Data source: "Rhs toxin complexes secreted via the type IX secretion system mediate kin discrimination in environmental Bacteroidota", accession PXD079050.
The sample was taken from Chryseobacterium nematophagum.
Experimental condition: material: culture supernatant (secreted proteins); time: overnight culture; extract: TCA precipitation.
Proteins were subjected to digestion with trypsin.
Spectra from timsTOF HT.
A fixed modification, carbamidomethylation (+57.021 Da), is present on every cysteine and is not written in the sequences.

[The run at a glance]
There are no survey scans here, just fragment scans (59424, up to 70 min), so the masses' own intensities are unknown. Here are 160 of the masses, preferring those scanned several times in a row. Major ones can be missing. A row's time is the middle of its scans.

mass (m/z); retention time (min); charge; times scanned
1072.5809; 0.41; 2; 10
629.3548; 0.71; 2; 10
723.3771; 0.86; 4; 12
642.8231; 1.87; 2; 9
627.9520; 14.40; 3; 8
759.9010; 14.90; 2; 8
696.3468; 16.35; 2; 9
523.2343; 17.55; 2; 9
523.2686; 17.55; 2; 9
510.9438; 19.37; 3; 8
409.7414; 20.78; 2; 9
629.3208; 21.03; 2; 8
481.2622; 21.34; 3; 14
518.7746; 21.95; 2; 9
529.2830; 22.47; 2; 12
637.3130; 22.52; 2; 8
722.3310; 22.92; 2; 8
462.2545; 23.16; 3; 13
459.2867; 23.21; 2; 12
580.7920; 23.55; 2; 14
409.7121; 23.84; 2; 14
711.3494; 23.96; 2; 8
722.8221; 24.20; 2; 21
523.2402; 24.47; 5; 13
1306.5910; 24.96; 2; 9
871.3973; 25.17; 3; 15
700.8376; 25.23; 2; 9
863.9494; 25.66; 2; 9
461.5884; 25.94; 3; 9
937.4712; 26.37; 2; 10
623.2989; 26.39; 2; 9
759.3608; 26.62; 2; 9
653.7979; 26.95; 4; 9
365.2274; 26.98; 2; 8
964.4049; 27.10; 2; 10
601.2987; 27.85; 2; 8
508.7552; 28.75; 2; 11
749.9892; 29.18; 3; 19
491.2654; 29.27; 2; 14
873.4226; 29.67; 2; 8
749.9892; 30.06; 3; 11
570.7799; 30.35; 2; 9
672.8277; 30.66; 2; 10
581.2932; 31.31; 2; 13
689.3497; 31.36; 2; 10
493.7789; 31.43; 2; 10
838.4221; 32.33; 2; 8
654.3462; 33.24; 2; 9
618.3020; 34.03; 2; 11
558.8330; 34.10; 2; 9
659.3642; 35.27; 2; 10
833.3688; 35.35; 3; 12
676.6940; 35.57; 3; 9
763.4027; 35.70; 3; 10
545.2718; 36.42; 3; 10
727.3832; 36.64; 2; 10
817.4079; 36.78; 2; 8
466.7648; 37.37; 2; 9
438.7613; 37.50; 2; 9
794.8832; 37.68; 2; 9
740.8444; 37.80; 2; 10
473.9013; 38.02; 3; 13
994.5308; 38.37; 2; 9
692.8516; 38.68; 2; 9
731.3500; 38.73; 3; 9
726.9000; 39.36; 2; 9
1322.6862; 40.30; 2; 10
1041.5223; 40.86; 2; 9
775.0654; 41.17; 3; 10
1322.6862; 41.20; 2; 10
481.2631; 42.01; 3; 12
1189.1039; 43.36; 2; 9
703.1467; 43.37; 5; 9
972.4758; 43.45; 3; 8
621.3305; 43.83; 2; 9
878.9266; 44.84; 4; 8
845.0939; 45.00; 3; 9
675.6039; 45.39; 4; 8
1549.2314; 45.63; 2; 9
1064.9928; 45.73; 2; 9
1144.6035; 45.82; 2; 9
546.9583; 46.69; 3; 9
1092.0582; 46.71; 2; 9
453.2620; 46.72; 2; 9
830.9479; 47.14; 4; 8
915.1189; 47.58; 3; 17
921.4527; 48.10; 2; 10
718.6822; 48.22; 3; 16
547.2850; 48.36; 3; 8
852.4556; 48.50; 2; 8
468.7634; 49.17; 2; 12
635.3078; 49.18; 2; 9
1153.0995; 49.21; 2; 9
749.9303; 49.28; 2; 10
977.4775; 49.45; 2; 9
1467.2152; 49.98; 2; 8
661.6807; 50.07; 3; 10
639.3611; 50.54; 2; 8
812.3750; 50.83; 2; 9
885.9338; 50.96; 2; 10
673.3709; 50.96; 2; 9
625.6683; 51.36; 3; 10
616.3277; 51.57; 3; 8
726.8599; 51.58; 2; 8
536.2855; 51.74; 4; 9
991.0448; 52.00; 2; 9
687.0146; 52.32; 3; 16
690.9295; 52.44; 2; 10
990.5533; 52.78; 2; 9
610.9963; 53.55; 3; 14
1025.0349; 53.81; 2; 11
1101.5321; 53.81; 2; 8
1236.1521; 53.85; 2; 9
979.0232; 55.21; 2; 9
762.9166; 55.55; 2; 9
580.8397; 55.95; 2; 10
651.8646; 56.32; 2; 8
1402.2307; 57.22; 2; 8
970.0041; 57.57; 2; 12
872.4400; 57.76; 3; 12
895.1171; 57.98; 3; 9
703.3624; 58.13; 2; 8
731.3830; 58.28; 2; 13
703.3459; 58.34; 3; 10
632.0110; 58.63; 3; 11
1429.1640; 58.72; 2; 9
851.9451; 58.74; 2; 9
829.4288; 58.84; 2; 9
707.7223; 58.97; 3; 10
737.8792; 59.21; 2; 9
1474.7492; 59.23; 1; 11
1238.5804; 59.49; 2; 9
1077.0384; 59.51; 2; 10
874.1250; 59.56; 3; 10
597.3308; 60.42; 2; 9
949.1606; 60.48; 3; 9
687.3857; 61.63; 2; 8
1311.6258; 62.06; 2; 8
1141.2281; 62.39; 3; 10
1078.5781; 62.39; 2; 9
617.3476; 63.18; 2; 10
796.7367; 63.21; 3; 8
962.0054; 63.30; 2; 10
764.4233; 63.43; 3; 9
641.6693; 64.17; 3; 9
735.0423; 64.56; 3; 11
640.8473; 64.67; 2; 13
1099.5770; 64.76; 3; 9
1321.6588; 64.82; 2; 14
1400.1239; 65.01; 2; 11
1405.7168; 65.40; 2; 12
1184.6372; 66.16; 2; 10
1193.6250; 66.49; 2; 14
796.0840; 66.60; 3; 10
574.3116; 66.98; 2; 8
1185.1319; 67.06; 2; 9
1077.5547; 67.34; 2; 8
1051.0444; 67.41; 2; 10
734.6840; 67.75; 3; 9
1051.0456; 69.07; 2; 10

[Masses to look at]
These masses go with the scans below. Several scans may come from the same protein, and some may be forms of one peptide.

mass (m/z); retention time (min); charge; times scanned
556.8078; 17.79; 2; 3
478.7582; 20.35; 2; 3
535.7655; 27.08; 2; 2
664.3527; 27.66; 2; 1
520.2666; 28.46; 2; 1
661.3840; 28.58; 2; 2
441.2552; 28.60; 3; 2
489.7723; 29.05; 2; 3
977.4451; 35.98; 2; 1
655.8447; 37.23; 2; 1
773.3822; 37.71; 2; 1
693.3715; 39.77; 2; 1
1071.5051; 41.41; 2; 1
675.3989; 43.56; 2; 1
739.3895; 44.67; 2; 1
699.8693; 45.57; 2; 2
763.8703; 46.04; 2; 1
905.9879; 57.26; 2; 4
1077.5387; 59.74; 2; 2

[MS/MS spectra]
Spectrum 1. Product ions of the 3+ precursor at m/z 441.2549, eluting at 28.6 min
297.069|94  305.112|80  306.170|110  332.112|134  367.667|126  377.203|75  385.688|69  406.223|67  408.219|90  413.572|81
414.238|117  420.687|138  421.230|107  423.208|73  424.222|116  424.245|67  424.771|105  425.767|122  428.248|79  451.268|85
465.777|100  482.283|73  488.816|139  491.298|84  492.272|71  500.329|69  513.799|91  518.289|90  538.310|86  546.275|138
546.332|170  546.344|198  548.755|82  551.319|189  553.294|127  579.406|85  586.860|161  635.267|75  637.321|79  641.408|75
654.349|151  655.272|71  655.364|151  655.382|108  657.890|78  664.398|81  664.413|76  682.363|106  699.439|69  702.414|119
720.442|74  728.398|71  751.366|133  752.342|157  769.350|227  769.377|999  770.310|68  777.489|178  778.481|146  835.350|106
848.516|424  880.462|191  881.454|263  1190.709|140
Likeliest peptide: MVDKAIIKFEK
Posterior probability: 99%
Protein: Glycosyl hydrolase (D1632_09990, A0A3M7LFC3)
Peak assignments: y7++ (424.771), y8++ (488.816), y9++ (546.332), y4+ (551.319), y10-H2O++ (586.860), y5+ (664.398), y6+ (777.489), y7+ (848.516), y10+ (1190.709)

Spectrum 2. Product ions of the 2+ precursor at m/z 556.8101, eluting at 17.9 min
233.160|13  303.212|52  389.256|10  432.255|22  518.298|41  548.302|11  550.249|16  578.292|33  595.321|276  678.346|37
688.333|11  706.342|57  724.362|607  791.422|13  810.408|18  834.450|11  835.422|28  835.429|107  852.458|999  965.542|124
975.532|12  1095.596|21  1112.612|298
Likeliest peptide: FIKEYEKR
Posterior probability: 99%
Protein: Glycosyl hydrolase (D1632_09990, A0A3M7LFC3)
Peak assignments: y2+ (303.212), b3+ (389.256), y3+ (432.255), b4+ (518.298), internal KEYE (550.249), y4-NH3+ (578.292), y4+ (595.321), y5+ (724.362), b6+ (810.408), y6-H2O+ (834.450), y6-NH3+ (835.429), y6+ (852.458), y7+ (965.542), p+ (1112.612)

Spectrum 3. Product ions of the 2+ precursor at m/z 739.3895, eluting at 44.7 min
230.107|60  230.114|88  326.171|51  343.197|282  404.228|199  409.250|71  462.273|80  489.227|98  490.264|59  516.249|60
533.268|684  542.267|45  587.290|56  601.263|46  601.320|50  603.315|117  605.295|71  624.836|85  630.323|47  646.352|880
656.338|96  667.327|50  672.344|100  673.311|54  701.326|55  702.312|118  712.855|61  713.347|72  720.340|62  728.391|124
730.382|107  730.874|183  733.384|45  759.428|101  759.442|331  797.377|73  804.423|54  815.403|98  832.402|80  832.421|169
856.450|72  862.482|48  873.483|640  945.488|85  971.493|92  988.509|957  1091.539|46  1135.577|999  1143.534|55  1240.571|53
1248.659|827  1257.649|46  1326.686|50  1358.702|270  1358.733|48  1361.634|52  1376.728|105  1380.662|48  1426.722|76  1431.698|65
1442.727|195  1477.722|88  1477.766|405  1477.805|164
Likeliest peptide: TQLFDNLIETQR
Posterior probability: 99%
Protein: Glycosyl hydrolase (D1632_09990, A0A3M7LFC3)
Peak assignments: b2+ (230.114), b3-NH3+ (326.171), b3+ (343.197), y3+ (404.228), a4+ (462.273), b4+ (490.264), y4-NH3+ (516.249), y4+ (533.268), b5-H2O+ (587.290), b5+ (605.295), y10++ (624.836), y5+ (646.352), b6-H2O+ (701.326), b6-NH3+ (702.312), p-H2O++ (730.382), p-NH3++ (730.874), y6+ (759.442), a7+ (804.423), b7-NH3+ (815.403), b7+ (832.421), y7-NH3+ (856.450), y7+ (873.483), y8-NH3+ (971.493), y8+ (988.509), y9+ (1135.577), y10+ (1248.659), y11-H2O+ (1358.702), y11+ (1376.728), p+ (1477.766)

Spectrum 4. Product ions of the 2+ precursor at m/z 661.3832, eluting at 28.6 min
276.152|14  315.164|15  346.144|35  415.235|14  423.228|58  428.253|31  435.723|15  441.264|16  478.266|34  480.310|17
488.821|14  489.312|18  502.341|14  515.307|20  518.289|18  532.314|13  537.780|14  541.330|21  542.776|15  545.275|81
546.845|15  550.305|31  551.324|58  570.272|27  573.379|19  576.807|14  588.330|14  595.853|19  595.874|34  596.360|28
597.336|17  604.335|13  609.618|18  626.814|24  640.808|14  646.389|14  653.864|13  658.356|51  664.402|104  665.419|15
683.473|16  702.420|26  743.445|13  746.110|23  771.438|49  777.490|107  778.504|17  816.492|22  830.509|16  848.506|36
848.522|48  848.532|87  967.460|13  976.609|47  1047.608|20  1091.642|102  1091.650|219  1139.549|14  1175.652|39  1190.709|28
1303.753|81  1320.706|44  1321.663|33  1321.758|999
The same neutral mass as scan 1, in a different charge state and at about the same time. Recurring here: scan 1's y4+, y5+, y6+, y7+, y8++ and y10+.
Likeliest peptide: MVDKAIIKFEK
Posterior probability: 99%
Protein: Glycosyl hydrolase (D1632_09990, A0A3M7LFC3)
Peak assignments: y2+ (276.152), internal DKA (315.164), b3+ (346.144), y3+ (423.228), internal DKAI (428.253), b8-H2O++ (441.264), y8++ (488.821), internal IIKF (502.341), b5+ (545.275), y4+ (551.324), b10++ (588.330), y10++ (595.853), y10++ M+1 (596.360), y5-H2O+ (646.389), b6+ (658.356), y5+ (664.402), a7+ (743.445), b7+ (771.438), y6+ (777.490), y7-H2O+ (830.509), y7+ (848.522), y8+ (976.609), y9+ (1091.650), b10+ (1175.652), y10+ (1190.709), p+ (1321.758)

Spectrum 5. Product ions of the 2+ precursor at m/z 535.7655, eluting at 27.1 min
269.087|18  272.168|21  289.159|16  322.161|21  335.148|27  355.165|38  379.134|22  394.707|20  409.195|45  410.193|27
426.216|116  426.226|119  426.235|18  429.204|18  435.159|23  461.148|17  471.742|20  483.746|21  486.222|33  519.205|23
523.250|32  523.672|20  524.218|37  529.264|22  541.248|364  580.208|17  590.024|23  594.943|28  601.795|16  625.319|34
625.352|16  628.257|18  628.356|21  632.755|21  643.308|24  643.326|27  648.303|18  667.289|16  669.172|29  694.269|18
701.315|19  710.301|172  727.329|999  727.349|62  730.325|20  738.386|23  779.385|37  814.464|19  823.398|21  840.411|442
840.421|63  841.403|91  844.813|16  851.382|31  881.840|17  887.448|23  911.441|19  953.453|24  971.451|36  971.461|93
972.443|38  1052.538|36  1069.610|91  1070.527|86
Likeliest peptide: VMIWDHNR
Posterior probability: 99%
Protein: Glycosyl hydrolase (D1632_09990, A0A3M7LFC3)
Peak assignments: y2+ (289.159), y5-H2O++ (355.165), y3-NH3+ (409.195), y3+ (426.216), y7++ (486.222), y4-NH3+ (524.218), y4+ (541.248), y5-NH3+ (710.301), y5+ (727.329), y6-NH3+ (823.398), y6+ (840.411), y7-H2O+ (953.453), y7+ (971.451)

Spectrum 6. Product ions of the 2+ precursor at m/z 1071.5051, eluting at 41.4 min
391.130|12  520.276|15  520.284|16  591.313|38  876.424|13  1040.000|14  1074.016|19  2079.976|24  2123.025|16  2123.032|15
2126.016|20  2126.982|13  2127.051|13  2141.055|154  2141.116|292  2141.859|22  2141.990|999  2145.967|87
Likeliest peptide: M[+15.9949]DQPKETDACIFVAPEFK
Posterior probability: 60%
Protein: Glycosyl hydrolase (D1632_09990, A0A3M7LFC3), if the peptide is right
Peak assignments: b3+ (391.130), y4+ (520.276), y5+ (591.313), y15++ (876.424), p+ (2141.990)

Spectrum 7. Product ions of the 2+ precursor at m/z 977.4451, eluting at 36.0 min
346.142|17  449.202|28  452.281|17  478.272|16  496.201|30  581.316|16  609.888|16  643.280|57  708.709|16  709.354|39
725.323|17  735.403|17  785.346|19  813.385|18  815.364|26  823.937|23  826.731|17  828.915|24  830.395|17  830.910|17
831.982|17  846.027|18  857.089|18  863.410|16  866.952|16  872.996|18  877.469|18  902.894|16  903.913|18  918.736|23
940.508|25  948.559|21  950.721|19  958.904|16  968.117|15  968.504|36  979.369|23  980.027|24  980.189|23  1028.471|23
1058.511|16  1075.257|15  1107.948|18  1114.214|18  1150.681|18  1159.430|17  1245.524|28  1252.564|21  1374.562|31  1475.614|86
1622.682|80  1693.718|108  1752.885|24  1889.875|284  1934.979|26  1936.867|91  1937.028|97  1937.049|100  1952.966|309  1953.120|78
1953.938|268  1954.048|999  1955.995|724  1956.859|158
Likeliest peptide: FLAFTEGCKEQFDM[+15.9949]SK
Posterior probability: 90%
Protein: Glycosyl hydrolase (D1632_09990, A0A3M7LFC3)
Peak assignments: y4+ (496.201), y5+ (643.280), b6+ (709.354), y15++ (903.913), y8+ (1028.471), y10+ (1245.524), y11+ (1374.562), y12+ (1475.614), y13+ (1622.682), y14+ (1693.718)

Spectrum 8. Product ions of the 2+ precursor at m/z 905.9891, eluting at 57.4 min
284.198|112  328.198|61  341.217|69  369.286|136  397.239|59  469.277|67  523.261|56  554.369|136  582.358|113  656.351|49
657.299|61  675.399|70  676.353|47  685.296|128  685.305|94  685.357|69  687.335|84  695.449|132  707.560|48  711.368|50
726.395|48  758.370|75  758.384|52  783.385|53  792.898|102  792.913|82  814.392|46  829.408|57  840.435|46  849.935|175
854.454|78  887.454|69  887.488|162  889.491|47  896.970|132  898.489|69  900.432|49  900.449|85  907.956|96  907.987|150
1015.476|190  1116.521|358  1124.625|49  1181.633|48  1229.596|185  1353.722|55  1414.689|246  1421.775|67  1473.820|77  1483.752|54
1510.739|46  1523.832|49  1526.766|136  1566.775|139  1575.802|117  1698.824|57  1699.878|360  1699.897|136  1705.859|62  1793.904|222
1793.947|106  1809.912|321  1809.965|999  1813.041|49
Likeliest peptide: LIGIGGAITDAAAETFYK
Posterior probability: 99%
Protein: Glycosyl hydrolase (D1632_09990, A0A3M7LFC3)
Peak assignments: b3+ (284.198), internal IGIG (341.217), a7+ (554.369), b7+ (582.358), y5+ (687.335), b8+ (695.449), y6+ (758.370), y16++ (792.898), y7+ (829.408), y17-H2O++ (840.435), p-H2O++ (896.970), y8+ (900.449), y9+ (1015.476), y10+ (1116.521), b13+ (1124.625), y11+ (1229.596), y14+ (1414.689), y15-NH3+ (1510.739), y16-H2O+ (1566.775)

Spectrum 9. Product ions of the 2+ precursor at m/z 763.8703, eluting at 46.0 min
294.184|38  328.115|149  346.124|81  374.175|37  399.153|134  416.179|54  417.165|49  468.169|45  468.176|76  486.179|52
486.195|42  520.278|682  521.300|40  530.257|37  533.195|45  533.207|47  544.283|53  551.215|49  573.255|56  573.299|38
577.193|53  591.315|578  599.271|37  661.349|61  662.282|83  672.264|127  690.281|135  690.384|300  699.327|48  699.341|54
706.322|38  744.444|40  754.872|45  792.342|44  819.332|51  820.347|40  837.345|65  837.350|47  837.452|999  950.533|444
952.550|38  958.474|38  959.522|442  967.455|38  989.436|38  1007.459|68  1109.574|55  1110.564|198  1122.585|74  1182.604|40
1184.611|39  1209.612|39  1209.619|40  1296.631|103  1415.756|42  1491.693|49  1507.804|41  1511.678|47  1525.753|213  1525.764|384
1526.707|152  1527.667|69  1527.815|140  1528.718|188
Likeliest peptide: ETDACIFVAPEFK
Posterior probability: 99%
Protein: Glycosyl hydrolase (D1632_09990, A0A3M7LFC3)
Peak assignments: y2+ (294.184), b3-H2O+ (328.115), b3+ (346.124), b4-H2O+ (399.153), b4+ (417.165), y4+ (520.278), y5-H2O+ (573.299), b5+ (577.193), y5+ (591.315), a6+ (662.282), b6-H2O+ (672.264), b6+ (690.281), y6+ (690.384), y12++ (699.341), p-H2O++ (754.872), b7-H2O+ (819.332), b7+ (837.345), y7+ (837.452), y8+ (950.533), b9-H2O+ (989.436), b9+ (1007.459), y9+ (1110.564), y11+ (1296.631)

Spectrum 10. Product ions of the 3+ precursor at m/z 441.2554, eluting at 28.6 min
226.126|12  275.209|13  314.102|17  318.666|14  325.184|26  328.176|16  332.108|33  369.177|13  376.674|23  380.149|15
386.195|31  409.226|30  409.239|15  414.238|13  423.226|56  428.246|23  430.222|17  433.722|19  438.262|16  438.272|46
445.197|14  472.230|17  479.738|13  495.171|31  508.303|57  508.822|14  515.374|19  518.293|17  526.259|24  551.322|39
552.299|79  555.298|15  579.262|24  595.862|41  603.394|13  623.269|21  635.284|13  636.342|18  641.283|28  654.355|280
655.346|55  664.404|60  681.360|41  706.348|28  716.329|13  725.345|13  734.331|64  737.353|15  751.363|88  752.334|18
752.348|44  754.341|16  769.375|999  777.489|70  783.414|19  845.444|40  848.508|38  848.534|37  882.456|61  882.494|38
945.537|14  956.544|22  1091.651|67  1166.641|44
Same precursor as scan 1 and at about the same time. The peaks in common include that scan's y4+, y5+, y6+ and y7+.
Likeliest peptide: MVDKAIIKFEK
Posterior probability: 90%
Protein: Glycosyl hydrolase (D1632_09990, A0A3M7LFC3)
Peak assignments: y3+ (423.226), y4+ (551.322), y10++ (595.862), y5+ (664.404), y6+ (777.489), y7+ (848.534), y9+ (1091.651)

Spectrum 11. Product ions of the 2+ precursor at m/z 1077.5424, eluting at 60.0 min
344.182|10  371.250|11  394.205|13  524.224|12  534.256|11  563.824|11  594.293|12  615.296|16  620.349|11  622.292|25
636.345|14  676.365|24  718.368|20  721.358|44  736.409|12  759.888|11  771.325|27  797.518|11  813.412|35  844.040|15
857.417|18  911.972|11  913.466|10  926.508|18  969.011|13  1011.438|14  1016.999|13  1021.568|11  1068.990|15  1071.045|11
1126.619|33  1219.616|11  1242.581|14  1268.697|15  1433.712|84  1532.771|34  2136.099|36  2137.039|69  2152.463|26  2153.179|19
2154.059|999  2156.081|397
Likeliest peptide: YMDLVVPQDNMIVLDFNK
Posterior probability: 60%
Protein: DUF1684 domain-containing protein (D1632_15860, A0A3M7LAH0), if the peptide is right
Peak assignments: a5+ (594.293), b5+ (622.292), y5+ (636.345), y6-NH3+ (718.368), b6+ (721.358), y12+ (1433.712), y13+ (1532.771), p+ (2154.059)

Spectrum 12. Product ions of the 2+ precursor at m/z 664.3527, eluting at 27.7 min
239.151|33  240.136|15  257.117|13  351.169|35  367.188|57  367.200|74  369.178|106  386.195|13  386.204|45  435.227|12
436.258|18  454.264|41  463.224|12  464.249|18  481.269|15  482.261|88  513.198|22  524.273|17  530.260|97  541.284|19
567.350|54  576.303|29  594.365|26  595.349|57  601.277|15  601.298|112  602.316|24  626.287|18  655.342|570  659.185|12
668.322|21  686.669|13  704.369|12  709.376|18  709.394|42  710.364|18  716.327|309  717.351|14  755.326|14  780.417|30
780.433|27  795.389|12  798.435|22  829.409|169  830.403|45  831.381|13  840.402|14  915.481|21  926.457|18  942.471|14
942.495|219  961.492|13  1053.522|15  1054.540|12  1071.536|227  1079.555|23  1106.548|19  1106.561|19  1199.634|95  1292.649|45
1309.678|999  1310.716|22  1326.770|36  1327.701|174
Likeliest peptide: QKEIIDAYYGK
Posterior probability: 99%
Protein: Glycosyl hydrolase (D1632_09990, A0A3M7LFC3)
Peak assignments: b2-H2O+ (239.151), b2-NH3+ (240.136), y3+ (367.200), b3-NH3+ (369.178), b3+ (386.204), b4-NH3+ (482.261), internal DAYY (513.198), y4+ (530.260), b5-H2O+ (594.365), b5-NH3+ (595.349), y5+ (601.298), p-H2O++ (655.342), b6-H2O+ (709.394), b6-NH3+ (710.364), y6+ (716.327), b7-H2O+ (780.417), b7+ (798.435), y7+ (829.409), y8+ (942.495), b8+ (961.492), y9-H2O+ (1053.522), y9+ (1071.536), b9-H2O+ (1106.548), y10+ (1199.634)

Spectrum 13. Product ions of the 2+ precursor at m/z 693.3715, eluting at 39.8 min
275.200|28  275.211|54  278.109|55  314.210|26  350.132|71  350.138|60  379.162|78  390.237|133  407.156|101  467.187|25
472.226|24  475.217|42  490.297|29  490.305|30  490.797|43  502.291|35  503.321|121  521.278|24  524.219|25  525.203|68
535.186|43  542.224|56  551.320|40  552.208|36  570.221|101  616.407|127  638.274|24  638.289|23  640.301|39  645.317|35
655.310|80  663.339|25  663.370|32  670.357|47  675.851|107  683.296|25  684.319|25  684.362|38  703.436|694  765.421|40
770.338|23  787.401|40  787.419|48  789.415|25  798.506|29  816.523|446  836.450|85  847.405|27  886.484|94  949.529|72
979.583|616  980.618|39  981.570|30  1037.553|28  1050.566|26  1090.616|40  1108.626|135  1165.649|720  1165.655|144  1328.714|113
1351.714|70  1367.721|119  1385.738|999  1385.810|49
Likeliest peptide: GYGEYISLLDKK
Posterior probability: 99%
Protein: Multifunctional fusion protein (msrB, A0A3M7LAR2)
Peak assignments: y2+ (275.211), internal ISL (314.210), internal YGE (350.138), a4+ (379.162), y3+ (390.237), b4+ (407.156), y8++ (490.297), y4+ (503.321), a5+ (542.224), b5-H2O+ (552.208), b5+ (570.221), y5+ (616.407), p-H2O++ (684.362), y6+ (703.436), b7+ (770.338), y7-H2O+ (798.506), y7+ (816.523), y8+ (979.583), y9-H2O+ (1090.616), y9+ (1108.626), y10+ (1165.649), y11+ (1328.714), p+ (1385.738)

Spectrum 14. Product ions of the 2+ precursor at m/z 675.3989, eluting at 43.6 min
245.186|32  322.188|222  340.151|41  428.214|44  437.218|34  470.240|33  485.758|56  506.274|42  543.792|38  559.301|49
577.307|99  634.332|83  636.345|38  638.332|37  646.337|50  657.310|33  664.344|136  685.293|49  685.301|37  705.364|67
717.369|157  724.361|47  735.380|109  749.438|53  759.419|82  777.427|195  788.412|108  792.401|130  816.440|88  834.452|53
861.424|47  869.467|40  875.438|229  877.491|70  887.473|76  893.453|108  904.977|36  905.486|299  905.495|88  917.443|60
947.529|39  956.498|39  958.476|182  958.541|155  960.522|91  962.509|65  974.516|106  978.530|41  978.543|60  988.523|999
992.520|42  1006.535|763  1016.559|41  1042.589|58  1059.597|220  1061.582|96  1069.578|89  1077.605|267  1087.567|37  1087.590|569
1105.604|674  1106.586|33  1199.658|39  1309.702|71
Likeliest peptide: LSAPAHSIQTVIL
Posterior probability: 90%
Not ruled out: LSAPHASIQTVIL, 10%
These differ by one swap of neighbours.
Protein: Glycosyl hydrolase (D1632_09990, A0A3M7LFC3)
Peak assignments for the leading candidate: y2+ (245.186), internal PAHSI (506.274), b6-H2O+ (559.301), b6+ (577.307), internal PAHSIQ (634.332), a7+ (636.345), b7-H2O+ (646.337), b7+ (664.344), a8+ (749.438), b8-H2O+ (759.419), b8+ (777.427), a9+ (877.491), b9-H2O+ (887.473), b9+ (905.486), a10+ (978.543), b10-H2O+ (988.523), b10+ (1006.535), a11+ (1077.605), b11-H2O+ (1087.590), b11+ (1105.604)

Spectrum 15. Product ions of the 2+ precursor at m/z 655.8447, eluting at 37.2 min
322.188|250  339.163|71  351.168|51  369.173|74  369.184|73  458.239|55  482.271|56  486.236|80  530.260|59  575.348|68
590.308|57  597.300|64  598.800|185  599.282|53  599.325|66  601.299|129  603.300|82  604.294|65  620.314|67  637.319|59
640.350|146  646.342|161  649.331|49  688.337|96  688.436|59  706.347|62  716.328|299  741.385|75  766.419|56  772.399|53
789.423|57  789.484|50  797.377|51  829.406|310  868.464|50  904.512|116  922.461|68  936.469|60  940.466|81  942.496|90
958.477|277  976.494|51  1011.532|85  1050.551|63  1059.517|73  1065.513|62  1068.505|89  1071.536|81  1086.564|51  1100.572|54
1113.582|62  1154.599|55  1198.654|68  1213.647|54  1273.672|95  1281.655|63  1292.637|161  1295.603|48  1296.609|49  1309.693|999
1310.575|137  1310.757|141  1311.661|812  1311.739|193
Against scan 12, this peptide measures about 17.02 Da lighter. The peaks in common include that scan's y4+, y5+, y6+, y7+, y8+ and y9+.
Likeliest peptide: [-17.0265]-QKEIIDAYYGK
Posterior probability: 90%
Protein: Glycosyl hydrolase (D1632_09990, A0A3M7LFC3)
Peak assignments: b3-H2O+ (351.168), b3+ (369.173), y4+ (530.260), y5+ (601.299), y6+ (716.328), y7+ (829.406), y8+ (942.496), y9+ (1071.536)

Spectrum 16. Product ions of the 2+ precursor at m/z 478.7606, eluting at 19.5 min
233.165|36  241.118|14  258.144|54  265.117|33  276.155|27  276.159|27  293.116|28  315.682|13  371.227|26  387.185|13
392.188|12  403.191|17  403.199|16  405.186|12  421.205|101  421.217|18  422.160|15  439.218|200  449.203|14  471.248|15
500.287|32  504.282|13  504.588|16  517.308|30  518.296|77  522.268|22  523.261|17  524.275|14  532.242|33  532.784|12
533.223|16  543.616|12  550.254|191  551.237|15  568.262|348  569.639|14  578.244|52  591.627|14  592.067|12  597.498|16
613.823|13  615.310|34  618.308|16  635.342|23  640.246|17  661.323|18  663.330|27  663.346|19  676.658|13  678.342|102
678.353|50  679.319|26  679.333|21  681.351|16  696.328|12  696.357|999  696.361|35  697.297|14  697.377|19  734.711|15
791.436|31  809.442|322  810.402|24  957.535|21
Relative to scan 2, this peptide measures about 156.10 Da lighter. Recurring here: that scan's b4+ and b6+. Shifted by that mass: that scan's y3+ to 276.155 (y2+ here), y4+ to 439.218 (y3+ here), y5+ to 568.262 (y4+ here), y6+ to 696.357 (y5+ here), y7+ to 809.442 (y6+ here).
Likeliest peptide: FIKEYEK
Posterior probability: 99%
Protein: Glycosyl hydrolase (D1632_09990, A0A3M7LFC3)
Peak assignments: a2+ (233.165), y2-H2O+ (258.144), y2+ (276.155), internal IKE (371.227), y3-H2O+ (421.205), y3+ (439.218), b4-H2O+ (500.287), b4+ (518.296), y4-H2O+ (550.254), y4-NH3+ (551.237), y4+ (568.262), b5-H2O+ (663.346), y5-H2O+ (678.342), y5-NH3+ (679.333), b5+ (681.351), y5+ (696.357), y6-H2O+ (791.436), y6+ (809.442), b6+ (810.402)

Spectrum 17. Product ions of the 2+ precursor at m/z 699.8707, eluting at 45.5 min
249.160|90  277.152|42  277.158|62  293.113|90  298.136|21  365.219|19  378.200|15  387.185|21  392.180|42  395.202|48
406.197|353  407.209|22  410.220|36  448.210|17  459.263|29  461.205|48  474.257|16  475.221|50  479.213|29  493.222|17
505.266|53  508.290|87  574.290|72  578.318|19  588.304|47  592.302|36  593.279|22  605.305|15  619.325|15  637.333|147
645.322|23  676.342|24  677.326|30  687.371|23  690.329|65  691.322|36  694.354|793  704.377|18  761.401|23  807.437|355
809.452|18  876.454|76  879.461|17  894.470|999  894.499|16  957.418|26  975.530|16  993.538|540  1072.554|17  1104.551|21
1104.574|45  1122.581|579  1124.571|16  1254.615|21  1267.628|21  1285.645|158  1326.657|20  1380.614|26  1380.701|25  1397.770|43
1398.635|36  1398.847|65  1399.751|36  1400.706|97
Likeliest peptide: IYEVSLGELYGR
Posterior probability: 99%
Protein: Glycosyl hydrolase (D1632_09990, A0A3M7LFC3)
Peak assignments: a2+ (249.160), b2+ (277.152), internal YE (293.113), a3+ (378.200), internal YEV (392.180), y3+ (395.202), b3+ (406.197), internal YEVS (479.213), b4+ (505.266), y4+ (508.290), b5-H2O+ (574.290), b5+ (592.302), y5-H2O+ (619.325), y5+ (637.333), y6-H2O+ (676.342), y6-NH3+ (677.326), b6-H2O+ (687.371), y6+ (694.354), y7+ (807.437), y8-H2O+ (876.454), y8+ (894.470), y9-H2O+ (975.530), y9+ (993.538), y10-H2O+ (1104.574), y10+ (1122.581), y11-H2O+ (1267.628), y11+ (1285.645)

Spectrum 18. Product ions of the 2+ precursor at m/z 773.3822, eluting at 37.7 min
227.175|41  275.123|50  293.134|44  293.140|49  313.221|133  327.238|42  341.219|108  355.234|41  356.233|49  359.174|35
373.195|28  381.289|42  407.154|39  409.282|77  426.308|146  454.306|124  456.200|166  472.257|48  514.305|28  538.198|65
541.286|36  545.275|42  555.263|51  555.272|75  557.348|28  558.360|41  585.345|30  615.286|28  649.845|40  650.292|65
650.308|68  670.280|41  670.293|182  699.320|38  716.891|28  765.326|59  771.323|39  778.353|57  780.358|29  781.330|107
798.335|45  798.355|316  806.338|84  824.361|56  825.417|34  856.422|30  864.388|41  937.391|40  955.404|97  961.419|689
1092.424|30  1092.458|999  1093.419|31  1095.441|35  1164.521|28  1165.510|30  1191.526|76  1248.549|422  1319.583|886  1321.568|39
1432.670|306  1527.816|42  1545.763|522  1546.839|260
Likeliest peptide: ILAGVMYQDVYHH
Posterior probability: 99%
Protein: DUF1684 domain-containing protein (D1632_15860, A0A3M7LAH0)
Peak assignments: b2+ (227.175), y2-H2O+ (275.123), y2+ (293.134), a4+ (327.238), internal LAGV (341.219), b4+ (355.234), internal AGVM (359.174), internal YQD (407.154), a5+ (426.308), b5+ (454.306), y3+ (456.200), internal MYQD (538.198), y4+ (555.263), a6+ (557.348), b6+ (585.345), y5+ (670.293), y6-NH3+ (781.330), y6+ (798.355), y7+ (961.419), y8+ (1092.458), y9+ (1191.526), y10+ (1248.549), y11+ (1319.583), y12+ (1432.670), p+ (1545.763)

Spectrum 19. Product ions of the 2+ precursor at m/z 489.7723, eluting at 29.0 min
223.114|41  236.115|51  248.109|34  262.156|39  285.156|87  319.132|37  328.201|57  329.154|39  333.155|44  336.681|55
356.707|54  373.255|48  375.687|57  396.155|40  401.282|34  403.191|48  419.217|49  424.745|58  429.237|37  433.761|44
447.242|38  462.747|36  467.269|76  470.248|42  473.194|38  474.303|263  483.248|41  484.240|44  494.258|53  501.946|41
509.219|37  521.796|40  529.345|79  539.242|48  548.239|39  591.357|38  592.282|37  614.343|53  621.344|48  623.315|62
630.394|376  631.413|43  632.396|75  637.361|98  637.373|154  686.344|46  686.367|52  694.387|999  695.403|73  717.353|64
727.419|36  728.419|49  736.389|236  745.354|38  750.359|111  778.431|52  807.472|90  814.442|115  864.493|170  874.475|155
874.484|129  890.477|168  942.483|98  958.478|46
Likeliest peptide: NGLGYTVVR
Posterior probability: 99%
Protein: Glycosyl hydrolase (D1632_09990, A0A3M7LFC3)
Peak assignments: b3+ (285.156), y3+ (373.255), y4+ (474.303), y5+ (637.361), y6+ (694.387), y7+ (807.472), y8+ (864.493)

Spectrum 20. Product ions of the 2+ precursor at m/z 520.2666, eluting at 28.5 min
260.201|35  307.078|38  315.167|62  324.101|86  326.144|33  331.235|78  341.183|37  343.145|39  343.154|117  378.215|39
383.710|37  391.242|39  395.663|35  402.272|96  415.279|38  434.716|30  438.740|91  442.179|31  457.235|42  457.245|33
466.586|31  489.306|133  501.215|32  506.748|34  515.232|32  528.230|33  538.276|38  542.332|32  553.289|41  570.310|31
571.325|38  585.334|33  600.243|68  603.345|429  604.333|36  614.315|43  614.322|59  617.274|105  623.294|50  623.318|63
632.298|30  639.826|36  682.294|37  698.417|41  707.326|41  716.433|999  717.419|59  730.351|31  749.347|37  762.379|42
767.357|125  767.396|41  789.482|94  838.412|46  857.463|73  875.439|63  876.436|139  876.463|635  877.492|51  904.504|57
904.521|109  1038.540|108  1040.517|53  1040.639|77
Likeliest peptide: YCINSAALK
Posterior probability: 99%
Protein: Multifunctional fusion protein (msrB, A0A3M7LAR2)
Peak assignments: y2+ (260.201), internal INS (315.167), b2+ (324.101), y3+ (331.235), y4+ (402.272), y8++ (438.740), y5+ (489.306), y6-H2O+ (585.334), y6+ (603.345), y7-H2O+ (698.417), y7+ (716.433), y8+ (876.463)

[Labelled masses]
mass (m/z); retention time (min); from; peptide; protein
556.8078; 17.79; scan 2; FIKEYEKR; Glycosyl hydrolase (A0A3M7LFC3)
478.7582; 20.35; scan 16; FIKEYEK; Glycosyl hydrolase (A0A3M7LFC3)
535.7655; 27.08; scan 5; VMIWDHNR; Glycosyl hydrolase (A0A3M7LFC3)
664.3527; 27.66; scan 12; QKEIIDAYYGK; Glycosyl hydrolase (A0A3M7LFC3)
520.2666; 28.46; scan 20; YCINSAALK; msrB
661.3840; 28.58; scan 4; MVDKAIIKFEK; Glycosyl hydrolase (A0A3M7LFC3)
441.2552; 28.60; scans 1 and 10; MVDKAIIKFEK; Glycosyl hydrolase (A0A3M7LFC3)
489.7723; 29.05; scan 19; NGLGYTVVR; Glycosyl hydrolase (A0A3M7LFC3)
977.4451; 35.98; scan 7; FLAFTEGCKEQFDM[+15.9949]SK; Glycosyl hydrolase (A0A3M7LFC3)
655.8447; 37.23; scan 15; [-17.0265]-QKEIIDAYYGK; Glycosyl hydrolase (A0A3M7LFC3)
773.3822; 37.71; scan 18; ILAGVMYQDVYHH; DUF1684 domain-containing protein (A0A3M7LAH0)
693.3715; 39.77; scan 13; GYGEYISLLDKK; msrB
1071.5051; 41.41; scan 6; M[+15.9949]DQPKETDACIFVAPEFK (uncertain); Glycosyl hydrolase (A0A3M7LFC3), if the peptide is right
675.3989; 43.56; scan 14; LSAPAHSIQTVIL; Glycosyl hydrolase (A0A3M7LFC3)
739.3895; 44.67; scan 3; TQLFDNLIETQR; Glycosyl hydrolase (A0A3M7LFC3)
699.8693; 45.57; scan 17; IYEVSLGELYGR; Glycosyl hydrolase (A0A3M7LFC3)
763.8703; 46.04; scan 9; ETDACIFVAPEFK; Glycosyl hydrolase (A0A3M7LFC3)
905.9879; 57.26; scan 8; LIGIGGAITDAAAETFYK; Glycosyl hydrolase (A0A3M7LFC3)
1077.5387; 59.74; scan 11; YMDLVVPQDNMIVLDFNK (uncertain); DUF1684 domain-containing protein (A0A3M7LAH0), if the peptide is right

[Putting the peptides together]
- Scans 1, 2, 3, 4, 5, 7, 8, 9, 10, 12, 14, 15, 16, 17 and 19: 12 peptides of Glycosyl hydrolase (D1632_09990, A0A3M7LFC3). These scans cover residues 46-56, 62-74, 78-95, 101-120, 210-217, 268-275, 310-321, 327-354 and 469-481 of its 481 residues. Scan 6 may belong here too.
- Scans 13 and 20: 2 peptides of Multifunctional fusion protein (msrB, A0A3M7LAR2). These scans cover residues 336-344 and 355-366 of its 366 residues.